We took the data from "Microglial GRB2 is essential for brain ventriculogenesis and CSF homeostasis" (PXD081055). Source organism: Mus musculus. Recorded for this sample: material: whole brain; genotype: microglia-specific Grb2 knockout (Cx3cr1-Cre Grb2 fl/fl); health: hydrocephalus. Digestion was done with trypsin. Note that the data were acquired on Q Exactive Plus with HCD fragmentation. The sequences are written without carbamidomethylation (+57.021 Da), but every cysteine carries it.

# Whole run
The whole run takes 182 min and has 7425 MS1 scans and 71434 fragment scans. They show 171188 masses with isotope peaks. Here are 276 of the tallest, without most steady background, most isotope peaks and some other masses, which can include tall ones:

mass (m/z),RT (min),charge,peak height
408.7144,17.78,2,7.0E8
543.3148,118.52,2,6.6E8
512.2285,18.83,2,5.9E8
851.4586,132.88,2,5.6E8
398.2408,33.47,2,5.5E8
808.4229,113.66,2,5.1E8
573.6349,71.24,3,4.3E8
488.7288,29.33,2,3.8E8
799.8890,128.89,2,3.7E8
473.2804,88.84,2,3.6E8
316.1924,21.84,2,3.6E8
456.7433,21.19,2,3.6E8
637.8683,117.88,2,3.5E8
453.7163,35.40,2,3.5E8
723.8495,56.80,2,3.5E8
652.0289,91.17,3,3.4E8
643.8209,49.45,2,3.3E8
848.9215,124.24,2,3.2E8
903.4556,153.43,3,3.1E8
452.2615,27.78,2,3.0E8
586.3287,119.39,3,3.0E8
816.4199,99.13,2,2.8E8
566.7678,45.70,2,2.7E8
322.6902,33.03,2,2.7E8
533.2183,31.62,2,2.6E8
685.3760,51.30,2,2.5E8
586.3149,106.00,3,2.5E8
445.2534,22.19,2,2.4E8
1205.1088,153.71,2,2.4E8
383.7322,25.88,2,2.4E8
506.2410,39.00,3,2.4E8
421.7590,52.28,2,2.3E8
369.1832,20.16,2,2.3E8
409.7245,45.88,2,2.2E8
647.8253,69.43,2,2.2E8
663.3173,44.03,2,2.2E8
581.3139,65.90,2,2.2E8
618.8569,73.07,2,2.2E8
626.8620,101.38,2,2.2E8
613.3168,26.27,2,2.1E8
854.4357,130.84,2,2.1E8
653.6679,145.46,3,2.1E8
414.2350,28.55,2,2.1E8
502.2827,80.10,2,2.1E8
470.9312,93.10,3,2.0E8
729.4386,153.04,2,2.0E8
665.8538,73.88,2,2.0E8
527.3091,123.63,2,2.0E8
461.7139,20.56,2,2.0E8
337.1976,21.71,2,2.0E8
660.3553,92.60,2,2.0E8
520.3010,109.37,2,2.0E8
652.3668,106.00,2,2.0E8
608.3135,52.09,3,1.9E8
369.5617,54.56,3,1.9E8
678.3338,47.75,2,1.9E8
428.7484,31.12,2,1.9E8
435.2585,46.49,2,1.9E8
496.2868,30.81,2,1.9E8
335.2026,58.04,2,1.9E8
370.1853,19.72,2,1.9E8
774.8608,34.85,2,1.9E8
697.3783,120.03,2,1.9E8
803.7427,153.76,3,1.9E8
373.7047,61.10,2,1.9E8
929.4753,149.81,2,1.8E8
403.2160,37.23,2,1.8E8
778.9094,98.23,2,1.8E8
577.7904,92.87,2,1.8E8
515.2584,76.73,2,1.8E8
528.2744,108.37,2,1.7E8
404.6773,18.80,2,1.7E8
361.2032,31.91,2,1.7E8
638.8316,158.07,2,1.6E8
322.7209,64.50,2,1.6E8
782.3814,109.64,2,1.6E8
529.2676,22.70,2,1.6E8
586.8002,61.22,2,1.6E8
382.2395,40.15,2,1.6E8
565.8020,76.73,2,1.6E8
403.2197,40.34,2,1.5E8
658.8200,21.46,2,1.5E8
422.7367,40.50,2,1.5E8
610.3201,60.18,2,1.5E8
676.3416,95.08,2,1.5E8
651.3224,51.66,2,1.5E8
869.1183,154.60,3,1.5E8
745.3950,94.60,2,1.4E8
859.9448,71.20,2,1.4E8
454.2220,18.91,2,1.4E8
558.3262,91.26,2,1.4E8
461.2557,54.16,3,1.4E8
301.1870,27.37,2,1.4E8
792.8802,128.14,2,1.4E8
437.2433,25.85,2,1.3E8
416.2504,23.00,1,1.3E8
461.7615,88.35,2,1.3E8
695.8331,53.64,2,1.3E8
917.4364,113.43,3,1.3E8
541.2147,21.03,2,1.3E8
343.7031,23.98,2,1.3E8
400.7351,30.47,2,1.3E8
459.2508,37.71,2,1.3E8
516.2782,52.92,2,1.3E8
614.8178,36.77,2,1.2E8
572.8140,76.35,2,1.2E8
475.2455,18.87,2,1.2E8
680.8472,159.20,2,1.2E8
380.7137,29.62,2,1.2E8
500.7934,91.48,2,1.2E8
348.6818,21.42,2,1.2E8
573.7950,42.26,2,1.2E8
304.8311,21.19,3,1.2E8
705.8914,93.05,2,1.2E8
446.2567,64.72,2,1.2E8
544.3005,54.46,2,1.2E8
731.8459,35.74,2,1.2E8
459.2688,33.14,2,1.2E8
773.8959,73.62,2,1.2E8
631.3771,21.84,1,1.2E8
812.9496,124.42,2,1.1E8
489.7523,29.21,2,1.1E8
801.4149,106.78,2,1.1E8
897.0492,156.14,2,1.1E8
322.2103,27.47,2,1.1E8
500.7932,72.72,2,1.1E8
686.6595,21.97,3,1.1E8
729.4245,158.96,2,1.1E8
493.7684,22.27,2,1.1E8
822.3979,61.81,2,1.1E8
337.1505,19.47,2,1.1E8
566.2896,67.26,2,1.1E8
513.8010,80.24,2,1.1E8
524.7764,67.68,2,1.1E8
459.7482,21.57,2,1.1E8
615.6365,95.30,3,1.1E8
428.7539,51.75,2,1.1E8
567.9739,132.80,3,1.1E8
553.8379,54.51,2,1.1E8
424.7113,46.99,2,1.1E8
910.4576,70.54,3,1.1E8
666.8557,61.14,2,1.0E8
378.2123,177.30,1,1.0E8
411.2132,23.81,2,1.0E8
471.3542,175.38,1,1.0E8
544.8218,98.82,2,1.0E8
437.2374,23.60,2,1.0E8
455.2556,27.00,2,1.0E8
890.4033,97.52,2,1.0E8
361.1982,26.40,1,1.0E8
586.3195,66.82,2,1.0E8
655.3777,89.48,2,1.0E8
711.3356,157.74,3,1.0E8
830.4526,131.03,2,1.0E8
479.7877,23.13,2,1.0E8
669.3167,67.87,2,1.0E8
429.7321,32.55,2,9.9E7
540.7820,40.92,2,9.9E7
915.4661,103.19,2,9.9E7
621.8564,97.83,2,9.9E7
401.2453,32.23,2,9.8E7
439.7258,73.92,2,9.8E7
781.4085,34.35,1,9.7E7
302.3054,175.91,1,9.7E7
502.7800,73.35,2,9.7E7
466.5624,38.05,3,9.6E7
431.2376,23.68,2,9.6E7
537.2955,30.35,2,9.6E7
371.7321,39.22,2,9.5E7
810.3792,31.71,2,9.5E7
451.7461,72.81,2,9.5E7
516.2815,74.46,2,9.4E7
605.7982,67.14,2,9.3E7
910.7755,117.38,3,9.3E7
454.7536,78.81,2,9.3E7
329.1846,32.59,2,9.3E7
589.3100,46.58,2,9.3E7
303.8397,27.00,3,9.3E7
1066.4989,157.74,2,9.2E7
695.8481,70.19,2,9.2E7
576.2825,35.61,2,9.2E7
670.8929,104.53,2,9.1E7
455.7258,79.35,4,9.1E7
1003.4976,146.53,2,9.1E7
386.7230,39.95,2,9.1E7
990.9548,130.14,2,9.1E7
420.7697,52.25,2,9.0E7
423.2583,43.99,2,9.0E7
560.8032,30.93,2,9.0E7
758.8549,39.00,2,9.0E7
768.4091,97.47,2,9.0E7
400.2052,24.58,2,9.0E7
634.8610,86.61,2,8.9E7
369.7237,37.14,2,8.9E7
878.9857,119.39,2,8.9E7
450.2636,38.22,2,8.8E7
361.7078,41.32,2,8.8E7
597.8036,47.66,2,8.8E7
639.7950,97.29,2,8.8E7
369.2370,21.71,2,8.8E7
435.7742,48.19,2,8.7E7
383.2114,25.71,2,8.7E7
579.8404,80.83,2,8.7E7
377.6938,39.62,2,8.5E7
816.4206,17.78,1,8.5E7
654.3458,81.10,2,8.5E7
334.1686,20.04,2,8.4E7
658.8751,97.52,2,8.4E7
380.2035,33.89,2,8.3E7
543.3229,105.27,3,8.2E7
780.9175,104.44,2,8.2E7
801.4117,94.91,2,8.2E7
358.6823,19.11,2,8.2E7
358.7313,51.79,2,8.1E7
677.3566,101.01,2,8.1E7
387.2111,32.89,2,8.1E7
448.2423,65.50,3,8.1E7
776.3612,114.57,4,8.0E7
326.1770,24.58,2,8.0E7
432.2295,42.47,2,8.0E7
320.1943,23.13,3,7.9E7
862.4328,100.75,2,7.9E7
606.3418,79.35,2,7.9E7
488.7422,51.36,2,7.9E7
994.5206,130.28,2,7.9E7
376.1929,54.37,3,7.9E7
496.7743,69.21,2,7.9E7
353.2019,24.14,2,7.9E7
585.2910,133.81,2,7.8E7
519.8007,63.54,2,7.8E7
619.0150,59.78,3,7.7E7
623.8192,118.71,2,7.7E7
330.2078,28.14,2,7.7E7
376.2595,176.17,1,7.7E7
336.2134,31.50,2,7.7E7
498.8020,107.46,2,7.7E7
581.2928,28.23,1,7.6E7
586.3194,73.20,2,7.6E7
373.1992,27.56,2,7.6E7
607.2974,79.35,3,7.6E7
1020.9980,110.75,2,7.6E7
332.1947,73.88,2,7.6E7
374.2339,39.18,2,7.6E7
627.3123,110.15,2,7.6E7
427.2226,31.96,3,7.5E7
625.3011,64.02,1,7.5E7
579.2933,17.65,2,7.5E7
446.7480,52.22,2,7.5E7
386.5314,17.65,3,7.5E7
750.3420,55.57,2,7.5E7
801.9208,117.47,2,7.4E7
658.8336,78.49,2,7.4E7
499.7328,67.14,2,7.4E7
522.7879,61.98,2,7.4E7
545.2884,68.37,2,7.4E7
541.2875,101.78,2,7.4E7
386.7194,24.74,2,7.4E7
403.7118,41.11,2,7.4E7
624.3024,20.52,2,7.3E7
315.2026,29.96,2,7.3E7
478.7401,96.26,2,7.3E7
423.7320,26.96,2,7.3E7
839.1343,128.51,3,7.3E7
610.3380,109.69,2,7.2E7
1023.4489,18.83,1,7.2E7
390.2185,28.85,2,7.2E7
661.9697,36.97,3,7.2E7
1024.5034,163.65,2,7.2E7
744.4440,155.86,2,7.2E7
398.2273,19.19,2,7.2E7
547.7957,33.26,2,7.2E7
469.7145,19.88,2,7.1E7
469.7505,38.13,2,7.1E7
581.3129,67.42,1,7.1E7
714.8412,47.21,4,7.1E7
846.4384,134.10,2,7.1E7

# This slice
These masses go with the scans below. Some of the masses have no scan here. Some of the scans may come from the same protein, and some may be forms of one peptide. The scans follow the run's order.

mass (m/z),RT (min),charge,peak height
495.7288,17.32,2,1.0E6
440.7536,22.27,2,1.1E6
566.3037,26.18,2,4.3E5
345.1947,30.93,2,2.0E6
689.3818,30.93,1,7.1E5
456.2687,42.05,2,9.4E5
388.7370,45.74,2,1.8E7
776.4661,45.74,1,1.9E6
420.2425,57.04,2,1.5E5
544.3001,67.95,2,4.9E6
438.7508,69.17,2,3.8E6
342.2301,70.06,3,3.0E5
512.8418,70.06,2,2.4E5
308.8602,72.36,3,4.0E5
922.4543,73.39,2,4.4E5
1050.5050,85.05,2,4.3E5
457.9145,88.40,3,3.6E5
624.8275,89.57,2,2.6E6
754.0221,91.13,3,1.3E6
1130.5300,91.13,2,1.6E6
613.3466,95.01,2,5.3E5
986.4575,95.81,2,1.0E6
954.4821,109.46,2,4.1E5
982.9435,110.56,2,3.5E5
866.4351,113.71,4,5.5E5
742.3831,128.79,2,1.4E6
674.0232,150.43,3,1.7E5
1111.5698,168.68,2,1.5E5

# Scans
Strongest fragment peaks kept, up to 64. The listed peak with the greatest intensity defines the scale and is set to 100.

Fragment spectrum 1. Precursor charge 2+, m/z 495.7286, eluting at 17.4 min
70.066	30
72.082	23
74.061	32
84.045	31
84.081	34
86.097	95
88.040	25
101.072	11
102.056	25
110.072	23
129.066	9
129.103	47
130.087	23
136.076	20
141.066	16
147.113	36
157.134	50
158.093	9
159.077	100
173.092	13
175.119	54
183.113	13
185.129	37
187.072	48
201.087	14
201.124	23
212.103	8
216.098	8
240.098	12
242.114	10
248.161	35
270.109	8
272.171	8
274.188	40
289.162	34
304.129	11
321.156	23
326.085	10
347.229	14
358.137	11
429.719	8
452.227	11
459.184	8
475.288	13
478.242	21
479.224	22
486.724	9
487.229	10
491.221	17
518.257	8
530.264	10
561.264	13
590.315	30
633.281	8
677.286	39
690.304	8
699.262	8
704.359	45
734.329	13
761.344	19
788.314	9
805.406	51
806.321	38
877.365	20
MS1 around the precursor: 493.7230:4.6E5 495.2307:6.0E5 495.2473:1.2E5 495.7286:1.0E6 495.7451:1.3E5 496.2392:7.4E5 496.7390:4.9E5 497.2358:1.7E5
Fragment matches:
  175.119 y1 +R
  289.162 y2 +N
  491.221 y4 +SD
  677.286 y6 +GE
  806.321 y7 +E
  877.365 y8 +A
  185.129 b2 +LA
  158.093 y1-NH3
  788.314 y7-H2O
  157.134 a2
  486.724 p-H2O^2
  84.045 immonium E-H2O
  86.097 immonium L/I
  88.040 immonium D
  102.056 immonium E
  487.229 p-H2O^2 13C
Proposed peptide: LAEGESDNR
Conf.: almost certain, 99%
Source protein: Metastasis-associated protein MTA2 (Mta2, Q9R190)

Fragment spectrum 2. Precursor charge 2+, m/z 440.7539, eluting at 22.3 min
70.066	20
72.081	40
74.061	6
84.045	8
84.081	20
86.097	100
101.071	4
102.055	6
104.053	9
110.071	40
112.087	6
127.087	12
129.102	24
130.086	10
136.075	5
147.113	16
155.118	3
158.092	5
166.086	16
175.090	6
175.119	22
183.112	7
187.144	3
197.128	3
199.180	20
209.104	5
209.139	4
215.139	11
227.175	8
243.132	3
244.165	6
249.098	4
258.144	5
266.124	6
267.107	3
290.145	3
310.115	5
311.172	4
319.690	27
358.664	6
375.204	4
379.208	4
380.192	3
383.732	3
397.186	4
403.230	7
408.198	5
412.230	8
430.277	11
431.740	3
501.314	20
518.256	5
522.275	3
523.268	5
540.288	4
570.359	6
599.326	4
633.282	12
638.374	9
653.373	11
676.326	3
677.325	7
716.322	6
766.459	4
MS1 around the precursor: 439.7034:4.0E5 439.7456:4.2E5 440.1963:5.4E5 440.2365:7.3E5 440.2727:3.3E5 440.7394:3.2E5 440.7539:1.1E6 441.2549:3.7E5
Fragment matches:
  175.119 y1 +R
  430.277 y4 +AAL
  501.314 y5 +A
  638.374 y6 +H
  319.690 y6^2
  243.132 b2 +LE
  380.192 b3 +H
  158.092 y1-NH3
  375.204 y7-H2O^2
  215.139 a2
  84.045 immonium E-H2O
  86.097 immonium L/I
  102.055 immonium E
  110.071 immonium H
  112.087 immonium R-NH3
Proposed peptide: LEHAAALR
Conf.: almost certain, 99%
Source protein: GRIP1-associated protein 1 (Gripap1, Q8VD04)
Likely also present: ILIQHQK [z=2] - y1 147.113, b2 227.175, y3 412.230, y4 540.288, y5 653.373, y6 766.459

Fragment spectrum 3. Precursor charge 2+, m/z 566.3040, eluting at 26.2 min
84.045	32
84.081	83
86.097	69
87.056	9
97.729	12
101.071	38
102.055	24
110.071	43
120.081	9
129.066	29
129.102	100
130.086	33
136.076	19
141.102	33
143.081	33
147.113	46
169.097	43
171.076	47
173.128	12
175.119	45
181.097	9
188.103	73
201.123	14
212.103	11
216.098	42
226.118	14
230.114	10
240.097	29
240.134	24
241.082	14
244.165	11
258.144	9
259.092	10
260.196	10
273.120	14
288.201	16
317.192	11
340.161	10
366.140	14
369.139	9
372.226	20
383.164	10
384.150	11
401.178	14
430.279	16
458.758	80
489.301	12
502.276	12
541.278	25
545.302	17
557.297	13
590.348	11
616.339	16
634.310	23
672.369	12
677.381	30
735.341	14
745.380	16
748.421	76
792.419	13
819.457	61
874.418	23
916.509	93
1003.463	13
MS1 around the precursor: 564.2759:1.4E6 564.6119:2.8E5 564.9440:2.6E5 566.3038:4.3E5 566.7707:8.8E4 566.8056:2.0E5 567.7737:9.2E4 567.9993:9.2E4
Fragment matches:
  147.113 y1 +K
  260.196 y2 +L
  489.301 y4 +TQ
  590.348 y5 +T
  677.381 y6 +S
  748.421 y7 +A
  819.457 y8 +A
  916.509 y9 +P
  458.758 y9^2
  216.098 b2 +NT
  129.102 y1-H2O
  130.086 y1-NH3
  87.056 a1
  188.103 a2
  557.297 p-H2O^2
  212.103 int(AAS-H2O)
  230.114 int(AAS)
  240.134 int(PAA)
  84.045 immonium Q-NH3
  84.081 immonium K-NH3
  86.097 immonium L/I
  101.071 immonium Q
Proposed peptide: NTPAASTTQLK
Conf.: almost certain, 99%
Source protein: Coiled-coil and C2 domain-containing protein 1A (Cc2d1a, Q8K1A6)
Likely also present: EQEEADIAAR [z=2] - y1 175.119, y3 317.192, y4 430.279, y5 545.302, y6 616.339, y7 745.380

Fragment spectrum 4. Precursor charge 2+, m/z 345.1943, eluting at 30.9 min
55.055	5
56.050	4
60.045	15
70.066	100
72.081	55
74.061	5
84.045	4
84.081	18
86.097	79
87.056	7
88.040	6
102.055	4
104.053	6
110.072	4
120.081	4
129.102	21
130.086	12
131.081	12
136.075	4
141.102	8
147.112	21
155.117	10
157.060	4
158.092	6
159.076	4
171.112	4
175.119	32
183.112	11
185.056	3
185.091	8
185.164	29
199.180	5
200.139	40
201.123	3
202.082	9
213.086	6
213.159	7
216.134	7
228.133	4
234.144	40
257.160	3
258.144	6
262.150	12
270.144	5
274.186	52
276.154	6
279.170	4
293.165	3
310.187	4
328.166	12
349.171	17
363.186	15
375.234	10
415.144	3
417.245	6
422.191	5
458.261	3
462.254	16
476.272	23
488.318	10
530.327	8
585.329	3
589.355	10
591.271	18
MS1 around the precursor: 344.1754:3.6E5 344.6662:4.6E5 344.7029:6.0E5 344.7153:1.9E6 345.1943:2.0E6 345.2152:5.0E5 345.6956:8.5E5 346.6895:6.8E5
Fragment matches:
  147.112 y1 +K
  276.154 y2 +E
  201.123 b2 +SL
  258.144 b3 +G
  129.102 y1-H2O
  130.086 y1-NH3
  585.329 y6-NH3
  293.165 y6-NH3^2
  183.112 b2-H2O
  60.045 a1
  72.081 immonium V
  84.045 immonium E-H2O
  84.081 immonium K-NH3
  86.097 immonium L/I
  102.055 immonium E
Proposed peptide: SLGVGEK
Conf.: highly likely, 90%
Source protein: 182 kDa tankyrase-1-binding protein (Tnks1bp1, P58871)

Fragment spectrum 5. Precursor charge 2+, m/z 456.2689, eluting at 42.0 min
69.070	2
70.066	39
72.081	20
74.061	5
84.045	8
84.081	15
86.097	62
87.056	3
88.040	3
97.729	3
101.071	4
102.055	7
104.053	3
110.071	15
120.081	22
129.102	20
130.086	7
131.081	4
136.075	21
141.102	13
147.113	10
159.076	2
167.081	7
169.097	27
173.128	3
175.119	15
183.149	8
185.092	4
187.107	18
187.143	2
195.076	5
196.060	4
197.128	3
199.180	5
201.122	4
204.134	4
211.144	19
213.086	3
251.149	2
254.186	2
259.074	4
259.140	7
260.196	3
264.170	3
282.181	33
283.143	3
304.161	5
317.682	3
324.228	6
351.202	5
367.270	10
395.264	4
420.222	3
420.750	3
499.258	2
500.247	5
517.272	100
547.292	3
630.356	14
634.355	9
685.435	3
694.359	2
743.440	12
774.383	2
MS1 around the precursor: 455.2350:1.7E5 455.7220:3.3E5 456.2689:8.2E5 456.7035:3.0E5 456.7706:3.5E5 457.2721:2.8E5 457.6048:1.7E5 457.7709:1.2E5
Fragment matches:
  175.119 y1 +R
  420.222 y4 +ASS
  517.272 y5 +P
  259.140 y5^2
  630.356 y6 +I
  743.440 y7 +L
  420.750 y8^2 +P
  169.097 b2 +AP
  282.181 b3 +L
  395.264 b4 +I
  499.258 y5-H2O
  500.247 y5-NH3
  264.170 b3-H2O
  141.102 a2
  254.186 a3
  367.270 a4
  131.081 int(AS-CO)
  159.076 int(AS)
  183.149 int(PL-CO)
  211.144 int(PL)
  324.228 int(PLI)
  70.066 immonium P
  86.097 immonium L/I
Proposed peptide: APLIPASSR
Conf.: almost certain, 99%
Source protein: Coiled-coil and C2 domain-containing protein 1A (Cc2d1a, Q8K1A6)

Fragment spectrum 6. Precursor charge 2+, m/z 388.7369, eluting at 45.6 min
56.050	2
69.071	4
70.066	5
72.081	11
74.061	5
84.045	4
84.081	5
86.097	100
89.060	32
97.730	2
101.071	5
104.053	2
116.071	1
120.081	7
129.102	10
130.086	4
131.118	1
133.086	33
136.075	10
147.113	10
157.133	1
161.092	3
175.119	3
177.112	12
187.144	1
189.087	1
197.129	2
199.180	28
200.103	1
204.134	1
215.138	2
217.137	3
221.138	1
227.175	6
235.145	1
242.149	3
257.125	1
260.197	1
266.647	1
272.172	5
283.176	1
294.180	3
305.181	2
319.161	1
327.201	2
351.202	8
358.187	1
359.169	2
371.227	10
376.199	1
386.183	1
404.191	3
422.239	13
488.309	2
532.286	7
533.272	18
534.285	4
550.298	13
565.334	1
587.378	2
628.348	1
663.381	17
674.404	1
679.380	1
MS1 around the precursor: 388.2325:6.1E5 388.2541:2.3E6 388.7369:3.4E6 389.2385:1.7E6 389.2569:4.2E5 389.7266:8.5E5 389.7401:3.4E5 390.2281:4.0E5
Fragment matches:
  147.113 y1 +K
  294.180 y2 +F
  351.202 y3 +G
  422.239 y4 +A
  550.298 y5 +Q
  663.381 y6 +L
  227.175 b2 +IL
  129.102 y1-H2O
  130.086 y1-NH3
  533.272 y5-NH3
  199.180 a2
  200.103 int(QA)
  242.149 int(LQ)
  257.125 int(QAG)
  404.191 int(QAGF)
  84.045 immonium Q-NH3
  84.081 immonium K-NH3
  86.097 immonium L/I
  101.071 immonium Q
  120.081 immonium F
Proposed peptide: ILQAGFK
Conf.: almost certain, 99%
Source protein: Microtubule-associated protein RP/EB family member 1 (Mapre1, Q61166)

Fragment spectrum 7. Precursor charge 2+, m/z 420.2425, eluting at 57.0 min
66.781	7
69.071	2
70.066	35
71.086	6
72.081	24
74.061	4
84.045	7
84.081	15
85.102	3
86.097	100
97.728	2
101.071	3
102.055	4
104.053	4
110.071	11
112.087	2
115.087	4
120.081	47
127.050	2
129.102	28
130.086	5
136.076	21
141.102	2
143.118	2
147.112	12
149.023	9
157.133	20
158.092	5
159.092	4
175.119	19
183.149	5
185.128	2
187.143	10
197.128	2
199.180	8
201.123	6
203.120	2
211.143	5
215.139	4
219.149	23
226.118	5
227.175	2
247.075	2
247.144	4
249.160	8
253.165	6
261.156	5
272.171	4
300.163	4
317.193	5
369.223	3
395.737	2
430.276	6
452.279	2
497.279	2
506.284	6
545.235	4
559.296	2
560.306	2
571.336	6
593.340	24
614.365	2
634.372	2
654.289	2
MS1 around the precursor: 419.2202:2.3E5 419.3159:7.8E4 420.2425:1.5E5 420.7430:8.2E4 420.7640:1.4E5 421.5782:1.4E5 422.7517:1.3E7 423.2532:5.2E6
Fragment matches:
  175.119 y1 +R
  317.193 y3 +AA
  430.276 y4 +I
  593.340 y5 +Y
  247.144 b2 +FV
  158.092 y1-NH3
  300.163 y3-NH3
  219.149 a2
  157.133 int(IA-CO)
  185.128 int(IA)
  72.081 immonium V
  86.097 immonium L/I
  112.087 immonium R-NH3
  120.081 immonium F
  136.076 immonium Y
Proposed peptide: FVYIAAR
Conf.: highly likely, 90%
Source protein: Kelch-like protein 11 (Klhl11, Q8CE33)

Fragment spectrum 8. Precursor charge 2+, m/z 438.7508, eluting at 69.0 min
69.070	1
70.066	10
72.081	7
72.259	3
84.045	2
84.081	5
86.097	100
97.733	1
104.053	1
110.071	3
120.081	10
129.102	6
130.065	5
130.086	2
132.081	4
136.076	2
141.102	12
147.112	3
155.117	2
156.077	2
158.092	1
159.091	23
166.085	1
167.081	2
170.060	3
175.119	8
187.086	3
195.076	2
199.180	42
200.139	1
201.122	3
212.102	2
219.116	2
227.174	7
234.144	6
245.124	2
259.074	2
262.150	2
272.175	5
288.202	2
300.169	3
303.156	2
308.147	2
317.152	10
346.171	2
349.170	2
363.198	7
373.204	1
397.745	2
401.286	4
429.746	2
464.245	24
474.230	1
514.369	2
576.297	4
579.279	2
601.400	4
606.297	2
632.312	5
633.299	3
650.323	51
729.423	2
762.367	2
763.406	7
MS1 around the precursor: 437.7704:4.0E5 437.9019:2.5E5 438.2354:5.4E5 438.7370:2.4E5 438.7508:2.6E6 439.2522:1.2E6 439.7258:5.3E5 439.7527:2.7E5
Fragment matches:
  175.119 y1 +R
  262.150 y2 +S
  363.198 y3 +T
  464.245 y4 +T
  650.323 y5 +W
  763.406 y6 +L
  227.174 b2 +LL
  158.092 y1-NH3
  245.124 y2-NH3
  346.171 y3-NH3
  632.312 y5-H2O
  633.299 y5-NH3
  317.152 y5-NH3^2
  373.204 y6-H2O^2
  199.180 a2
  429.746 p-H2O^2
  272.175 int(LW-CO)
  300.169 int(LW)
  86.097 immonium L/I
  159.091 immonium W
Proposed peptide: LLWTTSR
Conf.: almost certain, 99%
Source protein: Catenin beta-1 (Ctnnb1, Q02248) (or a close relative)

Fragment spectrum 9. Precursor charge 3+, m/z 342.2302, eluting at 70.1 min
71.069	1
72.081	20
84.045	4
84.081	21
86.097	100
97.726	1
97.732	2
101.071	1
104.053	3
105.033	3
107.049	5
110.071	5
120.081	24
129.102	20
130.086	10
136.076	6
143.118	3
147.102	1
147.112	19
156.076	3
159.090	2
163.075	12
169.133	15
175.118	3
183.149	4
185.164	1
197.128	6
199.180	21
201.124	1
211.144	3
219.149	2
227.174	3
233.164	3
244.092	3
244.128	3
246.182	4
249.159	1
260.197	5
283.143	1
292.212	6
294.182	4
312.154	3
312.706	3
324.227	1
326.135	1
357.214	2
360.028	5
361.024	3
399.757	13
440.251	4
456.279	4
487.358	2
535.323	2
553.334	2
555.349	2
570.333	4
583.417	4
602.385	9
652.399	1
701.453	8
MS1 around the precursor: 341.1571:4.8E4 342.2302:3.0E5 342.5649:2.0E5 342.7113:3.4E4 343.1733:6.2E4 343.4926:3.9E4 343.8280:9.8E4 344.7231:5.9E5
Fragment matches:
  147.112 y1 +K
  246.182 y2 +V
  487.358 y4 +KL
  602.385 y5 +D
  701.453 y6 +V
  399.757 y7^2 +P
  227.174 b2 +II
  324.227 b3 +P
  129.102 y1-H2O
  130.086 y1-NH3
  199.180 a2
  169.133 int(PV-CO)
  183.149 int(IP-CO)
  197.128 int(PV)
  211.144 int(IP)
  244.128 int(DK)
  312.154 int(PVD)
  357.214 int(DKL)
  440.251 int(PVDK)
  456.279 int(VDKL)
  553.334 int(PVDKL)
  652.399 int(PVDKLV)
  72.081 immonium V
  84.081 immonium K-NH3
  86.097 immonium L/I
Proposed peptide: IIPVDKLVK
Conf.: almost certain, 99%
Source protein: Microtubule-associated protein RP/EB family member 1 (Mapre1, Q61166)

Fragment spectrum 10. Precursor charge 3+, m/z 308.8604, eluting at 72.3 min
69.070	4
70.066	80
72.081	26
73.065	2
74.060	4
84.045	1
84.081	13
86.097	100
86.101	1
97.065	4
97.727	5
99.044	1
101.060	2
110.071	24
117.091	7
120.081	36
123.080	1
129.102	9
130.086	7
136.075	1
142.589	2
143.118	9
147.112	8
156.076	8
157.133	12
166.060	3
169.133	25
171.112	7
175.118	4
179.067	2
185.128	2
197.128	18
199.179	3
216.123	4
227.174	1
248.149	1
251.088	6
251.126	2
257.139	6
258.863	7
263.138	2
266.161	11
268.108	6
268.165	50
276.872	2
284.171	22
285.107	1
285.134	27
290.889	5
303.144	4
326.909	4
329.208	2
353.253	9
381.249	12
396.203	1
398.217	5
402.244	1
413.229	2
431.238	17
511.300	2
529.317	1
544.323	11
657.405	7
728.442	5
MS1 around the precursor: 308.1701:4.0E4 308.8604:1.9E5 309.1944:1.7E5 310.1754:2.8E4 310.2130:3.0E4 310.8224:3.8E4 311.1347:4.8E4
Fragment matches:
  147.112 y1 +K
  74.060 y1^2
  284.171 y2 +H
  142.589 y2^2
  431.238 y3 +F
  216.123 y3^2
  544.323 y4 +L
  657.405 y5 +L
  329.208 y5^2
  728.442 y6 +A
  197.128 b2 +PV
  268.165 b3 +A
  381.249 b4 +L
  129.102 y1-H2O
  130.086 y1-NH3
  266.161 y2-H2O
  413.229 y3-H2O
  169.133 a2
  353.253 a4
  143.118 int(VA-CO)
  157.133 int(AL-CO)
  171.112 int(VA)
  185.128 int(AL)
  199.179 int(LL-CO)
  227.174 int(LL)
  257.139 int(FH-CO)
  285.134 int(FH)
  398.217 int(LFH)
  511.300 int(LLFH)
  70.066 immonium P
  72.081 immonium V
  84.081 immonium K-NH3
  86.097 immonium L/I
  110.071 immonium H
  120.081 immonium F
Proposed peptide: PVALLFHK
Conf.: almost certain, 99%
Source protein: Phosphatidylinositol 3,4,5-trisphosphate 3-phosphatase and dual-specificity protein phosphatase PTEN (Pten, O08586)

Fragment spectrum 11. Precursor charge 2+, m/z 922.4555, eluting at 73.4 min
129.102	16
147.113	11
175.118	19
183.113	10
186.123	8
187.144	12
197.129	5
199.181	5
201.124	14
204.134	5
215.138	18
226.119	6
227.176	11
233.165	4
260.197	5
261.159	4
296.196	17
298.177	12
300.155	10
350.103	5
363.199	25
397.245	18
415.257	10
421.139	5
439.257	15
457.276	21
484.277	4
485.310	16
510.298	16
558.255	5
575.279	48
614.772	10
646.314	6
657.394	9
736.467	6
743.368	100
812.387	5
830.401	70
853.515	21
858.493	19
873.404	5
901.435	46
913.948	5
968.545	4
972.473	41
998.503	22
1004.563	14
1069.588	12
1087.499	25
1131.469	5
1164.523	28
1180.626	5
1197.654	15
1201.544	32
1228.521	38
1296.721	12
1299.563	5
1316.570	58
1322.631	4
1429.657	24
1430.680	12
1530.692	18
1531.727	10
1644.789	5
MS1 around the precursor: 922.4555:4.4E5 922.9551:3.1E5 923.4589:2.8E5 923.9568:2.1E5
Fragment matches:
  175.118 y1 +R
  363.199 y3 +TS
  575.279 y5 +PD
  646.314 y6 +A
  743.368 y7 +P
  830.401 y8 +S
  901.435 y9 +A
  972.473 y10 +A
  1087.499 y11 +D
  1201.544 y12 +N
  1316.570 y13 +D
  1429.657 y14 +L
  1530.692 y15 +T
  201.124 b2 +VT
  415.257 b4 +LT
  558.255 y5-NH3
  812.387 y8-H2O
  183.113 b2-H2O
  296.196 b3-H2O
  397.245 b4-H2O
  913.948 p-NH3^2
  187.144 int(TL-CO)
  197.129 int(TL-H2O)
  215.138 int(TL)
Proposed peptide: VTLTLDNDAASPAPDTSR
Conf.: almost certain, 99%
Source protein: Contactin-associated protein like 5-1 (Cntnap5a, Q0V8T9)
Likely also present: M[Oxidation]SDAQVQTDPVSIGPVGK [z=2] - y1 147.113, y2 204.134, b3 350.103, b4 421.139, y5 457.276, y7 657.394, y9 853.515, y10 968.545, y11 1069.588, y12 1197.654, y13 1296.721

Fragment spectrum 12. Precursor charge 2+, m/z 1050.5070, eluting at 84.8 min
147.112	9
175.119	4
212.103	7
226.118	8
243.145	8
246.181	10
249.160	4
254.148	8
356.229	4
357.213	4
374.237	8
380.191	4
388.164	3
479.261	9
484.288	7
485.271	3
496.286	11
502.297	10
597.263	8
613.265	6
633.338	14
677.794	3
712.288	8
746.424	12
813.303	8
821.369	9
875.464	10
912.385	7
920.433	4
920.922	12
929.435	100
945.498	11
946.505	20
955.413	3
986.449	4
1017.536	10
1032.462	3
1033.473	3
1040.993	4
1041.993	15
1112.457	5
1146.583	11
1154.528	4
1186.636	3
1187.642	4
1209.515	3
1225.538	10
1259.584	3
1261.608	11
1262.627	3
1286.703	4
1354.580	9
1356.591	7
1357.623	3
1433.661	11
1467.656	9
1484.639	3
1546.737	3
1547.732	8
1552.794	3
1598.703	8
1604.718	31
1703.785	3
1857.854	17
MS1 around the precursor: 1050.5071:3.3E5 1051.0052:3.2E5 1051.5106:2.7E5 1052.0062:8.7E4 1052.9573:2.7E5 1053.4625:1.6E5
Fragment matches:
  147.112 y1 +K
  246.181 y2 +V
  374.237 y3 +Q
  502.297 y4 +Q
  633.338 y5 +M
  746.424 y6 +L
  875.464 y7 +E
  946.505 y8 +A
  1017.536 y9 +A
  1146.583 y10 +E
  1261.608 y11 +D
  1433.661 y13 +GD
  1604.718 y15 +GN
  1703.785 y16 +V
  1857.854 y18 +PG
  929.435 y18^2
  986.449 y19^2 +N
  243.145 b2 +KN
  496.286 b5 +PGV
  1225.538 b13
  1354.580 b14 +E
  677.794 b14^2
  1467.656 b15 +L
  1598.703 b16 +M
  356.229 y3-H2O
  357.213 y3-NH3
  484.288 y4-H2O
  485.271 y4-NH3
  920.433 y18-H2O^2
  920.922 y18-NH3^2
  226.118 b2-NH3
  380.191 b4-NH3
  479.261 b5-NH3
  1041.993 p-NH3^2
  212.103 int(NP)
  254.148 int(PGV)
  388.164 int(MQQ)
Proposed peptide: KNPGVGNGDDEAAELMQQVK
Conf.: almost certain, 99%
Source protein: Microtubule-associated protein RP/EB family member 1 (Mapre1, Q61166)

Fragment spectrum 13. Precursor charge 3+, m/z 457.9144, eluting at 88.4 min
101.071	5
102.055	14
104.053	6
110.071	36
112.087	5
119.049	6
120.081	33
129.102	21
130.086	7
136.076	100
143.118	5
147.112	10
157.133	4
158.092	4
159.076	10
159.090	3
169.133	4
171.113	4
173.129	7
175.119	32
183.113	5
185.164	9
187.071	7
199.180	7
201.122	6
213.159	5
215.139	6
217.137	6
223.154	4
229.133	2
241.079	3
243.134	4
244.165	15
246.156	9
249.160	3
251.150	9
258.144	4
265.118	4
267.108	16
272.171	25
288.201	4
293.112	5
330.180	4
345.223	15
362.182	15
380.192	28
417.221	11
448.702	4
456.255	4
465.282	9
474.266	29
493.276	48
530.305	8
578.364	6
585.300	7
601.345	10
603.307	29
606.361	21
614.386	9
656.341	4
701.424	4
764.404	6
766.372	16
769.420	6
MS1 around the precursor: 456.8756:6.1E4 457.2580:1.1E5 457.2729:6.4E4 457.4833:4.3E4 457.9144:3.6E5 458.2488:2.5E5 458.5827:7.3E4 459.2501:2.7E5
Fragment matches:
  175.119 y1 +R
  246.156 y2 +A
  345.223 y3 +V
  474.266 y4 +E
  603.307 y5 +E
  766.372 y6 +Y
  267.108 b2 +HE
  380.192 b3 +L
  493.276 b4 +L
  606.361 b5 +I
  769.420 b6 +Y
  158.092 y1-NH3
  456.255 y4-H2O
  585.300 y5-H2O
  362.182 b3-H2O
  465.282 a4
  578.364 a5
  143.118 int(VA-CO)
  171.113 int(VA)
  215.139 int(EL-CO)
  243.134 int(EL)
  265.118 int(YE-CO)
  293.112 int(YE)
  102.055 immonium E
  110.071 immonium H
  112.087 immonium R-NH3
  136.076 immonium Y
Proposed peptide: HELLIYEEVAR
Conf.: almost certain, 99%
Source protein: MAGUK p55 subfamily member 2 (Mpp2, Q9WV34)
Likely also present: HLEIIYAINQR [z=3] - b2 251.150, y3 417.221, y4 530.305, y5 601.345, y6 764.404

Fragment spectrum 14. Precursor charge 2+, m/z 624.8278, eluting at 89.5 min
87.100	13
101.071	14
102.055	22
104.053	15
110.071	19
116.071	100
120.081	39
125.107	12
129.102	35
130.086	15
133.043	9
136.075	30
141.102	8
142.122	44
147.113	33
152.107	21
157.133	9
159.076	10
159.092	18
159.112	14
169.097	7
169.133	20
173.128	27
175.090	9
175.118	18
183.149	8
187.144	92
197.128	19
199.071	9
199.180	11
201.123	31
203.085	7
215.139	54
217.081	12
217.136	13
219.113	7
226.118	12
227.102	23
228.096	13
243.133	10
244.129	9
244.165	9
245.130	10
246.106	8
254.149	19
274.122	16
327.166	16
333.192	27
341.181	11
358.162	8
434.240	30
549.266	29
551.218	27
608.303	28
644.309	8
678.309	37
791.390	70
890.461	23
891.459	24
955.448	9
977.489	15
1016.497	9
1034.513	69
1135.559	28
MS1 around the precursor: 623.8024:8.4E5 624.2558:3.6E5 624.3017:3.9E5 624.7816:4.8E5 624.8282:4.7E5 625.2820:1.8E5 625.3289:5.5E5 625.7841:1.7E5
Fragment matches:
  147.113 y1 +K
  333.192 y2 +W
  434.240 y3 +T
  549.266 y4 +D
  678.309 y5 +E
  791.390 y6 +L
  890.461 y7 +V
  977.489 y8 +S
  1034.513 y9 +G
  1135.559 y10 +T
  215.139 b2 +LT
  129.102 y1-H2O
  130.086 y1-NH3
  1016.497 y9-H2O
  197.128 b2-H2O
  254.149 b3-H2O
  341.181 b4-H2O
  187.144 a2
  244.165 a3
  159.076 int(TG)
  199.071 int(DT-H2O)
  217.081 int(DT)
  226.118 int(GSV-H2O)
  228.096 int(TGS-H2O)
  243.133 int(LE)
  244.129 int(GSV)
  246.106 int(TGS)
  358.162 int(LED)
  102.055 immonium E
  159.092 immonium W
  891.459 y7 13C
Proposed peptide: LTGSVLEDTWK
Conf.: almost certain, 99%
Source protein: Polyadenylate-binding protein-interacting protein 1 (Paip1, Q8VE62)

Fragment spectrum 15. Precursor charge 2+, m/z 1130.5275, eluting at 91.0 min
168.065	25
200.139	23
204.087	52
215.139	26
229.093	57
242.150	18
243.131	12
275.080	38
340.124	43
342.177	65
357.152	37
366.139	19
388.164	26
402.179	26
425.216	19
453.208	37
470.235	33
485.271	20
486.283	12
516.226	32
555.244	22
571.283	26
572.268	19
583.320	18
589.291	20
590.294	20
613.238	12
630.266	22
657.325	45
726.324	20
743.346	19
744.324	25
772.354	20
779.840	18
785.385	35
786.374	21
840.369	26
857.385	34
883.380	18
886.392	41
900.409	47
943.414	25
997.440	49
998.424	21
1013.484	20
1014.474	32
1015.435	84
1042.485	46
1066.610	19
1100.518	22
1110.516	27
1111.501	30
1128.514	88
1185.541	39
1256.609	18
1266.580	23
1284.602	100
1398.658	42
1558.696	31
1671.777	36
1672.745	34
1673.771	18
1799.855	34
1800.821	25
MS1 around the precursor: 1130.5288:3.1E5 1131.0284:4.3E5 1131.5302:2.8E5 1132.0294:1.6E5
Fragment matches:
  589.291 y5
  243.131 b2 +LE
  485.271 b5 +GGK
  657.325 b7 +GD
  785.385 b8 +Q
  900.409 b9 +D
  1015.435 b10 +D
  1128.514 b11 +L
  1185.541 b12 +G
  1284.602 b13 +V
  1398.658 b14 +N
  1558.696 b15 +C
  779.840 b15^2
  1671.777 b16 +L
  1799.855 b17 +Q
  1014.474 b19^2 +NN
  571.283 y5-H2O
  572.268 y5-NH3
  883.380 b9-NH3
  997.440 b10-H2O
  998.424 b10-NH3
  1110.516 b11-H2O
  1111.501 b11-NH3
  1266.580 b13-H2O
  215.139 a2
  1100.518 a11
  1256.609 a13
  229.093 int(NN)
  242.150 int(LQ)
  275.080 int(NC)
  342.177 int(NNL)
  357.152 int(QNN)
  388.164 int(NCL)
  402.179 int(CLQ)
  470.235 int(LQNN)
  516.226 int(NCLQ)
Proposed peptide: LEGGKGDQDDLGVNCLQNNLT
Conf.: almost certain, 99%
Source protein: Chondroitin sulfate proteoglycan 5 (Cspg5, Q71M36)

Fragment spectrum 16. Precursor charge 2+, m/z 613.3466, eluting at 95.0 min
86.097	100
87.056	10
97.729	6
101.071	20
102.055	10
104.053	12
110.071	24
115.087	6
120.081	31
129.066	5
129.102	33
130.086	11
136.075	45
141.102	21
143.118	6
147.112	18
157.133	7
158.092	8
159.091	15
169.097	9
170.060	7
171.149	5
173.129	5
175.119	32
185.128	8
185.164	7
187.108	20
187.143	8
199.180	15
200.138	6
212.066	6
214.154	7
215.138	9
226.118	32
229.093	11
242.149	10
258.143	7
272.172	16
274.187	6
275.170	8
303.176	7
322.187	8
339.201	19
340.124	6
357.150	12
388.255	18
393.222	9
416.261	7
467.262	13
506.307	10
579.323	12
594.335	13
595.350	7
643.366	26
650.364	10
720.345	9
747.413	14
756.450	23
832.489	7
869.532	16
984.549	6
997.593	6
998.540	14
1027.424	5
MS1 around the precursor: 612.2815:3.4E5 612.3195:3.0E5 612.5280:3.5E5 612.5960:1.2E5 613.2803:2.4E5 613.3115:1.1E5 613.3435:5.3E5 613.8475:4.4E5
Fragment matches:
  175.119 y1 +R
  322.187 y2 +F
  393.222 y3 +A
  506.307 y4 +L
  643.366 y5 +H
  756.450 y6 +L
  869.532 y7 +L
  997.593 y8 +Q
  229.093 b2 +NN
  357.150 b3 +Q
  158.092 y1-NH3
  212.066 b2-NH3
  340.124 b3-NH3
  87.056 a1
  86.097 immonium L/I
  101.071 immonium Q
  110.071 immonium H
  120.081 immonium F
Proposed peptide: NNQLLHLAFR
Conf.: almost certain, 99%
Source protein: Protein rogdi homolog (Rogdi, Q3TDK6)

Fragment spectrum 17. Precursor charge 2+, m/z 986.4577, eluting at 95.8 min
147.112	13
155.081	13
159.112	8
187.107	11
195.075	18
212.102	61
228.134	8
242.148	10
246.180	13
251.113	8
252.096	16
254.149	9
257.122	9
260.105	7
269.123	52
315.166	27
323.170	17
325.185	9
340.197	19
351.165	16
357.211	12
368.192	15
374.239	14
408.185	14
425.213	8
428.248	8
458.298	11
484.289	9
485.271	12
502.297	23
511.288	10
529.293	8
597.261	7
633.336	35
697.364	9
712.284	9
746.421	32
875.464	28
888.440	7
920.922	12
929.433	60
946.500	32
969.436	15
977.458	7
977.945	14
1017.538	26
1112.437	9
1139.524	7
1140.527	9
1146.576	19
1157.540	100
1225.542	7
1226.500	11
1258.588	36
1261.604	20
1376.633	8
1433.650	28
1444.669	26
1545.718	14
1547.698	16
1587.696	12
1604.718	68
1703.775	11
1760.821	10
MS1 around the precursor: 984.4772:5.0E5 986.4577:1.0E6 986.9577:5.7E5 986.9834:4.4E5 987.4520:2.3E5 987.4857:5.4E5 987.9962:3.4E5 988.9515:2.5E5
Against scan 12, this peptide measures about 128.10 Da lighter. The peaks in common include that scan's y8, y9, y10, y11, y13, y15, y16 and y18^2. Shifted by that mass: scan 12's b5 to 368.192 (b4 here).
Fragment matches:
  147.112 y1 +K
  246.180 y2 +V
  374.239 y3 +Q
  502.297 y4 +Q
  633.336 y5 +M
  746.421 y6 +L
  875.464 y7 +E
  946.500 y8 +A
  1017.538 y9 +A
  1146.576 y10 +E
  1261.604 y11 +D
  1376.633 y12 +D
  1433.650 y13 +G
  1547.698 y14 +N
  1604.718 y15 +G
  1703.775 y16 +V
  1760.821 y17 +G
  929.433 y18^2 +P
  212.102 b2 +NP
  269.123 b3 +G
  368.192 b4 +V
  425.213 b5 +G
  357.211 y3-NH3
  484.289 y4-H2O
  485.271 y4-NH3
  1587.696 y15-NH3
  920.922 y18-NH3^2
  195.075 b2-NH3
  251.113 b3-H2O
  252.096 b3-NH3
  351.165 b4-NH3
  408.185 b5-NH3
  340.197 a4
  977.458 p-H2O^2
  977.945 p-NH3^2
  155.081 int(PG)
  228.134 int(QV)
  254.149 int(PGV)
  257.122 int(QQ)
  260.105 int(MQ)
Proposed peptide: NPGVGNGDDEAAELMQQVK
Conf.: almost certain, 99%
Source protein: Microtubule-associated protein RP/EB family member 1 (Mapre1, Q61166)
Likely also present: SVQLTWTPGDDNNSPITK [z=2] - b2 187.107, b3 315.166, b4 428.248, y4 458.298, b5 529.293, y8 888.440, y11 1157.540, y12 1258.588, y13 1444.669, y14 1545.718

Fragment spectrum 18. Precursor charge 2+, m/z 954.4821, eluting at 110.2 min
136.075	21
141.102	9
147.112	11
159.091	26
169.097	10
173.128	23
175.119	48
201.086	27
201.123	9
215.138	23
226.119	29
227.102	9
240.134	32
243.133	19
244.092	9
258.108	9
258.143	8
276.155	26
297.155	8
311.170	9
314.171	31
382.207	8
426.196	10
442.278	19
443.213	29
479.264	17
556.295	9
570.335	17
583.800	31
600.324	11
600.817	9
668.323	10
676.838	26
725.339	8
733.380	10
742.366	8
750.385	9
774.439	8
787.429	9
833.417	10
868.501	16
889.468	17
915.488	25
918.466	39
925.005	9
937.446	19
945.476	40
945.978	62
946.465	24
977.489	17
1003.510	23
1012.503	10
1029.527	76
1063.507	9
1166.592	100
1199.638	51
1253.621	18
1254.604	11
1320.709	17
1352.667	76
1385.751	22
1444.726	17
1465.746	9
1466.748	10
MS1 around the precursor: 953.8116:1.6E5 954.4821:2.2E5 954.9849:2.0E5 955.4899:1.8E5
Fragment matches:
  175.119 y1 +R
  787.429 y6
  915.488 y7 +Q
  1029.527 y8 +N
  1166.592 y9 +H
  583.800 y9^2
  1352.667 y10 +W
  676.838 y10^2
  1465.746 y11 +L
  733.380 y11^2
  833.417 y13^2 +AE
  243.133 b2 +EL
  314.171 b3 +A
  443.213 b4 +E
  556.295 b5 +L
  1012.503 y8-NH3
  668.323 y10-NH3^2
  215.138 a2
  945.476 p-H2O^2
  945.978 p-NH3^2
  201.086 int(AE)
  258.108 int(QE)
  159.091 immonium W
  1466.748 y11 13C
Proposed peptide: ELAELWHNQEELLQR
Conf.: almost certain, 99%
Source protein: Enhancer of mRNA-decapping protein 4 (Edc4, Q3UJB9)

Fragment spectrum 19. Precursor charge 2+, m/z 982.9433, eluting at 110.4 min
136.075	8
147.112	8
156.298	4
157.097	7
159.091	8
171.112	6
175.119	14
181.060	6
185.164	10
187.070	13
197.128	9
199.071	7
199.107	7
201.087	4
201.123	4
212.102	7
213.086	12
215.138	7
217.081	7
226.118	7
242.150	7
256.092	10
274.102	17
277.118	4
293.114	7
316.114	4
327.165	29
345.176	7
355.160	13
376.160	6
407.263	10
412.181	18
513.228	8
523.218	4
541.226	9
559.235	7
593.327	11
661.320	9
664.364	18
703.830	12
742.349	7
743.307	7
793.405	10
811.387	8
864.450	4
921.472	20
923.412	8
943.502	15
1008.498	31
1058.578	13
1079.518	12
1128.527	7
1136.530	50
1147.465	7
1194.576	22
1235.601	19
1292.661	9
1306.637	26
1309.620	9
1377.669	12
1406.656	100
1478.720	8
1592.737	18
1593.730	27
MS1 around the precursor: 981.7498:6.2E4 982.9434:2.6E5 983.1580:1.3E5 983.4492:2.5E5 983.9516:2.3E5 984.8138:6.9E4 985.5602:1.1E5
Fragment matches:
  147.112 y1 +K
  407.263 y3 +FL
  593.327 y5 +GE
  664.364 y6 +A
  793.405 y7 +E
  864.450 y8 +A
  921.472 y9 +G
  1008.498 y10 +S
  1194.576 y11 +W
  1406.656 y13 +PD
  703.830 y13^2
  217.081 b2 +ES
  274.102 b3 +G
  559.235 b6 +VGE
  199.071 b2-H2O
  256.092 b3-H2O
  355.160 b4-H2O
  412.181 b5-H2O
  541.226 b6-H2O
  157.097 int(GV)
  187.070 int(GE)
  201.087 int(AE)
  213.086 int(PD)
  277.118 int(EF)
  159.091 immonium W
Proposed peptide: ESGVGEPDWSGAEAGEFLK
Conf.: almost certain, 99%
Source protein: 182 kDa tankyrase-1-binding protein (Tnks1bp1, P58871)

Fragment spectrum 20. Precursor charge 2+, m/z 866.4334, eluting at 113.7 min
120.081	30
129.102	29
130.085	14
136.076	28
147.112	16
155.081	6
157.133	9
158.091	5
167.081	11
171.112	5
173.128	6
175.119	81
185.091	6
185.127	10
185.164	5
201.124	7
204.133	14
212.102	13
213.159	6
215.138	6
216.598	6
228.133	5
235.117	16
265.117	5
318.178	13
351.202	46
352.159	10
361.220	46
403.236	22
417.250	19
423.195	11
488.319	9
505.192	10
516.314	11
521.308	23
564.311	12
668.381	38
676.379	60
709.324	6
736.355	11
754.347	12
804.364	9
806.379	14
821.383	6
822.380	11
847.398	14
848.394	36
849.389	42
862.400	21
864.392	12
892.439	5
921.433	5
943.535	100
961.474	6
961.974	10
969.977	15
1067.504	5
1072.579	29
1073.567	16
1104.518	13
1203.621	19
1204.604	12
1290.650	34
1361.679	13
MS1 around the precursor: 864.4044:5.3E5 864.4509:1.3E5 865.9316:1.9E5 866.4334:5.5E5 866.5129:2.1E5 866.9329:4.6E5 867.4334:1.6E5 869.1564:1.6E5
Fragment matches:
  175.119 y1 +R
  676.379 y6
  943.535 y9 +PGI
  1072.579 y10 +E
  1203.621 y11 +M
  1290.650 y12 +S
  1361.679 y13 +A
  352.159 b5-H2O
  423.195 b6-H2O
  158.091 a3
  212.102 int(GGP)
  120.081 immonium F
Proposed peptide: AGGPSASMEPGIPFSIGR isolated at M+1
Conf.: highly likely, 90%
Source protein: Dystrophia myotonica WD repeat-containing protein (Dmwd, Q08274)

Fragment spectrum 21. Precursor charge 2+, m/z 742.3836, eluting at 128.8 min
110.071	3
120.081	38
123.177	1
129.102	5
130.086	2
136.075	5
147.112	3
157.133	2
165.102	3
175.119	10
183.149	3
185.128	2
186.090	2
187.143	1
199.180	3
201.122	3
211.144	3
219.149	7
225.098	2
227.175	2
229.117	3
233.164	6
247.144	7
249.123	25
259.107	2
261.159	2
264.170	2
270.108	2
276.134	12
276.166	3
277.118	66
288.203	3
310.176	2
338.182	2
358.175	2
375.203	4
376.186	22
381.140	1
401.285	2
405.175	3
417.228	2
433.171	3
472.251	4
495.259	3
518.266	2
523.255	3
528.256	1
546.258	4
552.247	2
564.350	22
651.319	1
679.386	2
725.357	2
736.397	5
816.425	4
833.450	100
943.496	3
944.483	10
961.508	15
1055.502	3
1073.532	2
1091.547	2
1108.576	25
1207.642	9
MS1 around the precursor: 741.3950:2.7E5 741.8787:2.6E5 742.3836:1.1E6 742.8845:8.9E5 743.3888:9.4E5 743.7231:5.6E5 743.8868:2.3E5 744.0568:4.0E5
Fragment matches:
  175.119 y1 +R
  288.203 y2 +I
  401.285 y3 +I
  564.350 y4 +Y
  736.397 y6 +GD
  833.450 y7 +P
  417.228 y7^2
  961.508 y8 +Q
  1108.576 y9 +F
  1207.642 y10 +V
  277.118 b2 +FE
  376.186 b3 +V
  523.255 b4 +F
  651.319 b5 +Q
  816.425 y7-NH3
  943.496 y8-H2O
  944.483 y8-NH3
  472.251 y8-H2O^2
  1091.547 y9-NH3
  259.107 b2-H2O
  358.175 b3-H2O
  249.123 a2
  495.259 a4
  199.180 int(II-CO)
  201.122 int(EV-CO)
  219.149 int(VF-CO)
  227.175 int(II)
  229.117 int(EV)
  247.144 int(VF)
  270.108 int(PGD)
  276.134 int(FQ)
  375.203 int(VFQ)
  433.171 int(PGDY)
  546.258 int(PGDYI)
  120.081 immonium F
  136.075 immonium Y
Proposed peptide: FEVFQPGDYIIR
Conf.: almost certain, 99%
Source protein: Potassium/sodium hyperpolarization-activated cyclic nucleotide-gated channel 2 (Hcn2, O88703) (or a close relative)

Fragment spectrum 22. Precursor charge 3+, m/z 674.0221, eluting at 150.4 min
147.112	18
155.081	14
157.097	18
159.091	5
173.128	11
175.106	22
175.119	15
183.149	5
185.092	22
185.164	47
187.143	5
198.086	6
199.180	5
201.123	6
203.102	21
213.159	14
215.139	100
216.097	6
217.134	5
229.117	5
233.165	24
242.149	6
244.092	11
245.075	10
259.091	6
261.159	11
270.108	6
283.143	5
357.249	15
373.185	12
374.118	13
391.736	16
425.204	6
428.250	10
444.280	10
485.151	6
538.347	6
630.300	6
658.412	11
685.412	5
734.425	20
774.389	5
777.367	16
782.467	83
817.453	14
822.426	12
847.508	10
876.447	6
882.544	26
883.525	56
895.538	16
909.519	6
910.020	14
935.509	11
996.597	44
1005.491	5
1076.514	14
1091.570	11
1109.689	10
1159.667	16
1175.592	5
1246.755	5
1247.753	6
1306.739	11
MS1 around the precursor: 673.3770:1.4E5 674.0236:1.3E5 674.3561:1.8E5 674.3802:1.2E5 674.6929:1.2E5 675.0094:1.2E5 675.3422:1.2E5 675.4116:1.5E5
Fragment matches:
  175.119 y1 +R
  538.347 y4 +HLI
  685.412 y5 +F
  782.467 y6 +P
  391.736 y6^2
  996.597 y8 +TL
  1159.667 y9 +Y
  1306.739 y10 +F
  213.159 b2 +VI
  261.159 y4-NH3^2
  774.389 y12-NH3^2
  185.164 a2
  374.118 int(DEE)
Proposed peptide: VIQDEEFYTLPFHLIR
Conf.: almost certain, 99%
Source protein: Kelch-like protein 11 (Klhl11, Q8CE33)

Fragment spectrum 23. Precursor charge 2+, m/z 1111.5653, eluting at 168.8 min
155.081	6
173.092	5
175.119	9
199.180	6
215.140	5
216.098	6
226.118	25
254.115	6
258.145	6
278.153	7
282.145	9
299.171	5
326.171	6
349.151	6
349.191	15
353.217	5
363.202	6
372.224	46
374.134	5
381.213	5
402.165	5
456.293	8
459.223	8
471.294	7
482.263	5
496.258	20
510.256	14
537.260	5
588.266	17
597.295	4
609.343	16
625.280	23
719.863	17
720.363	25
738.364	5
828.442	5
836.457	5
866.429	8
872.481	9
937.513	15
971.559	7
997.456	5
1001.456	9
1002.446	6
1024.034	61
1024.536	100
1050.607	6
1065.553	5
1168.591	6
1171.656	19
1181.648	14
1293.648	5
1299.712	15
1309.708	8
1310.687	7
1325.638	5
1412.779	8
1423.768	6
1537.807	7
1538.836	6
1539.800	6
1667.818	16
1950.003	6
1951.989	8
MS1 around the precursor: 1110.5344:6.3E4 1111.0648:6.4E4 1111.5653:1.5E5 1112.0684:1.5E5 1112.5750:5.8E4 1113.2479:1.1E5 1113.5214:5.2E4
Fragment matches:
  278.153 y2 +MK
  349.191 y3 +A
  496.258 y4 +F
  609.343 y5 +L
  836.457 y7 +NI
  937.513 y8 +T
  1050.607 y9 +L
  1181.648 y10 +M
  1309.708 y11 +Q
  1537.807 y13 +DL
  1950.003 y17
  1024.034 y18^2 +P
  254.115 b3-H2O
  537.260 b6-H2O
  282.145 int(SPP)
  381.213 int(PPSV)
  510.256 int(PPSVE)
  625.280 int(PPSVED)
  1024.536 y18^2 13C
Proposed peptide: SSPPSVEDLQMLTNILFAMK isolated at M+1
Conf.: highly likely, 95%
Source protein: Fasciculation and elongation protein zeta-1 (Fez1, Q8K0X8)

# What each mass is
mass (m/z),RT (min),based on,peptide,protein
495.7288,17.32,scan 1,LAEGESDNR,Mta2
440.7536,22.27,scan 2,LEHAAALR,Gripap1
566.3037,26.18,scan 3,NTPAASTTQLK,Cc2d1a
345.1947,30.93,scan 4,SLGVGEK,Tnks1bp1
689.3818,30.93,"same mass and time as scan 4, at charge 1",SLGVGEK,Tnks1bp1
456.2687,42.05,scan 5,APLIPASSR,Cc2d1a
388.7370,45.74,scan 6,ILQAGFK,Mapre1
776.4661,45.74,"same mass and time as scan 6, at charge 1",ILQAGFK,Mapre1
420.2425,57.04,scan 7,FVYIAAR,Klhl11
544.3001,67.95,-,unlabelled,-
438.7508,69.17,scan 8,LLWTTSR,Ctnnb1 (or a close relative)
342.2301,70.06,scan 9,IIPVDKLVK,Mapre1
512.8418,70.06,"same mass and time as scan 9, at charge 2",IIPVDKLVK,Mapre1
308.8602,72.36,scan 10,PVALLFHK,Pten
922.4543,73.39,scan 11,VTLTLDNDAASPAPDTSR,Cntnap5a
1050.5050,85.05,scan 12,KNPGVGNGDDEAAELMQQVK,Mapre1
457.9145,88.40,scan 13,HELLIYEEVAR,Mpp2
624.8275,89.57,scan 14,LTGSVLEDTWK,Paip1
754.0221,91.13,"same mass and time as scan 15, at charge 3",LEGGKGDQDDLGVNCLQNNLT,Cspg5
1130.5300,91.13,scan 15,LEGGKGDQDDLGVNCLQNNLT,Cspg5
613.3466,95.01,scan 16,NNQLLHLAFR,Rogdi
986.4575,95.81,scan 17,NPGVGNGDDEAAELMQQVK,Mapre1
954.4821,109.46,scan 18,ELAELWHNQEELLQR,Edc4
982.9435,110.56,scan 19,ESGVGEPDWSGAEAGEFLK,Tnks1bp1
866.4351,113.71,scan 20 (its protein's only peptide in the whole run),AGGPSASMEPGIPFSIGR isolated at M+1,Dmwd (rests on one peptide)
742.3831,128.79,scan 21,FEVFQPGDYIIR,Hcn2 (or a close relative)
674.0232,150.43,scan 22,VIQDEEFYTLPFHLIR,Klhl11
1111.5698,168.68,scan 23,SSPPSVEDLQMLTNILFAMK isolated at M+1,Fez1

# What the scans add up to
- Scans 3 and 5: 2 peptides of Coiled-coil and C2 domain-containing protein 1A (Cc2d1a, Q8K1A6). These scans cover residues 447-457 and 819-827 of its 943 residues.
- Scans 4 and 19: 2 peptides of 182 kDa tankyrase-1-binding protein (Tnks1bp1, P58871). These scans cover residues 1212-1218 and 1245-1263 of its 1720 residues.
- Scans 6, 9, 12 and 17: 4 peptides of Microtubule-associated protein RP/EB family member 1 (Mapre1, Q61166). These scans cover residues 77-83, 90-98 and 182-201 of its 268 residues.
- Scans 7 and 22: 2 peptides of Kelch-like protein 11 (Klhl11, Q8CE33). These scans cover residues 236-251 and 504-510 of its 709 residues.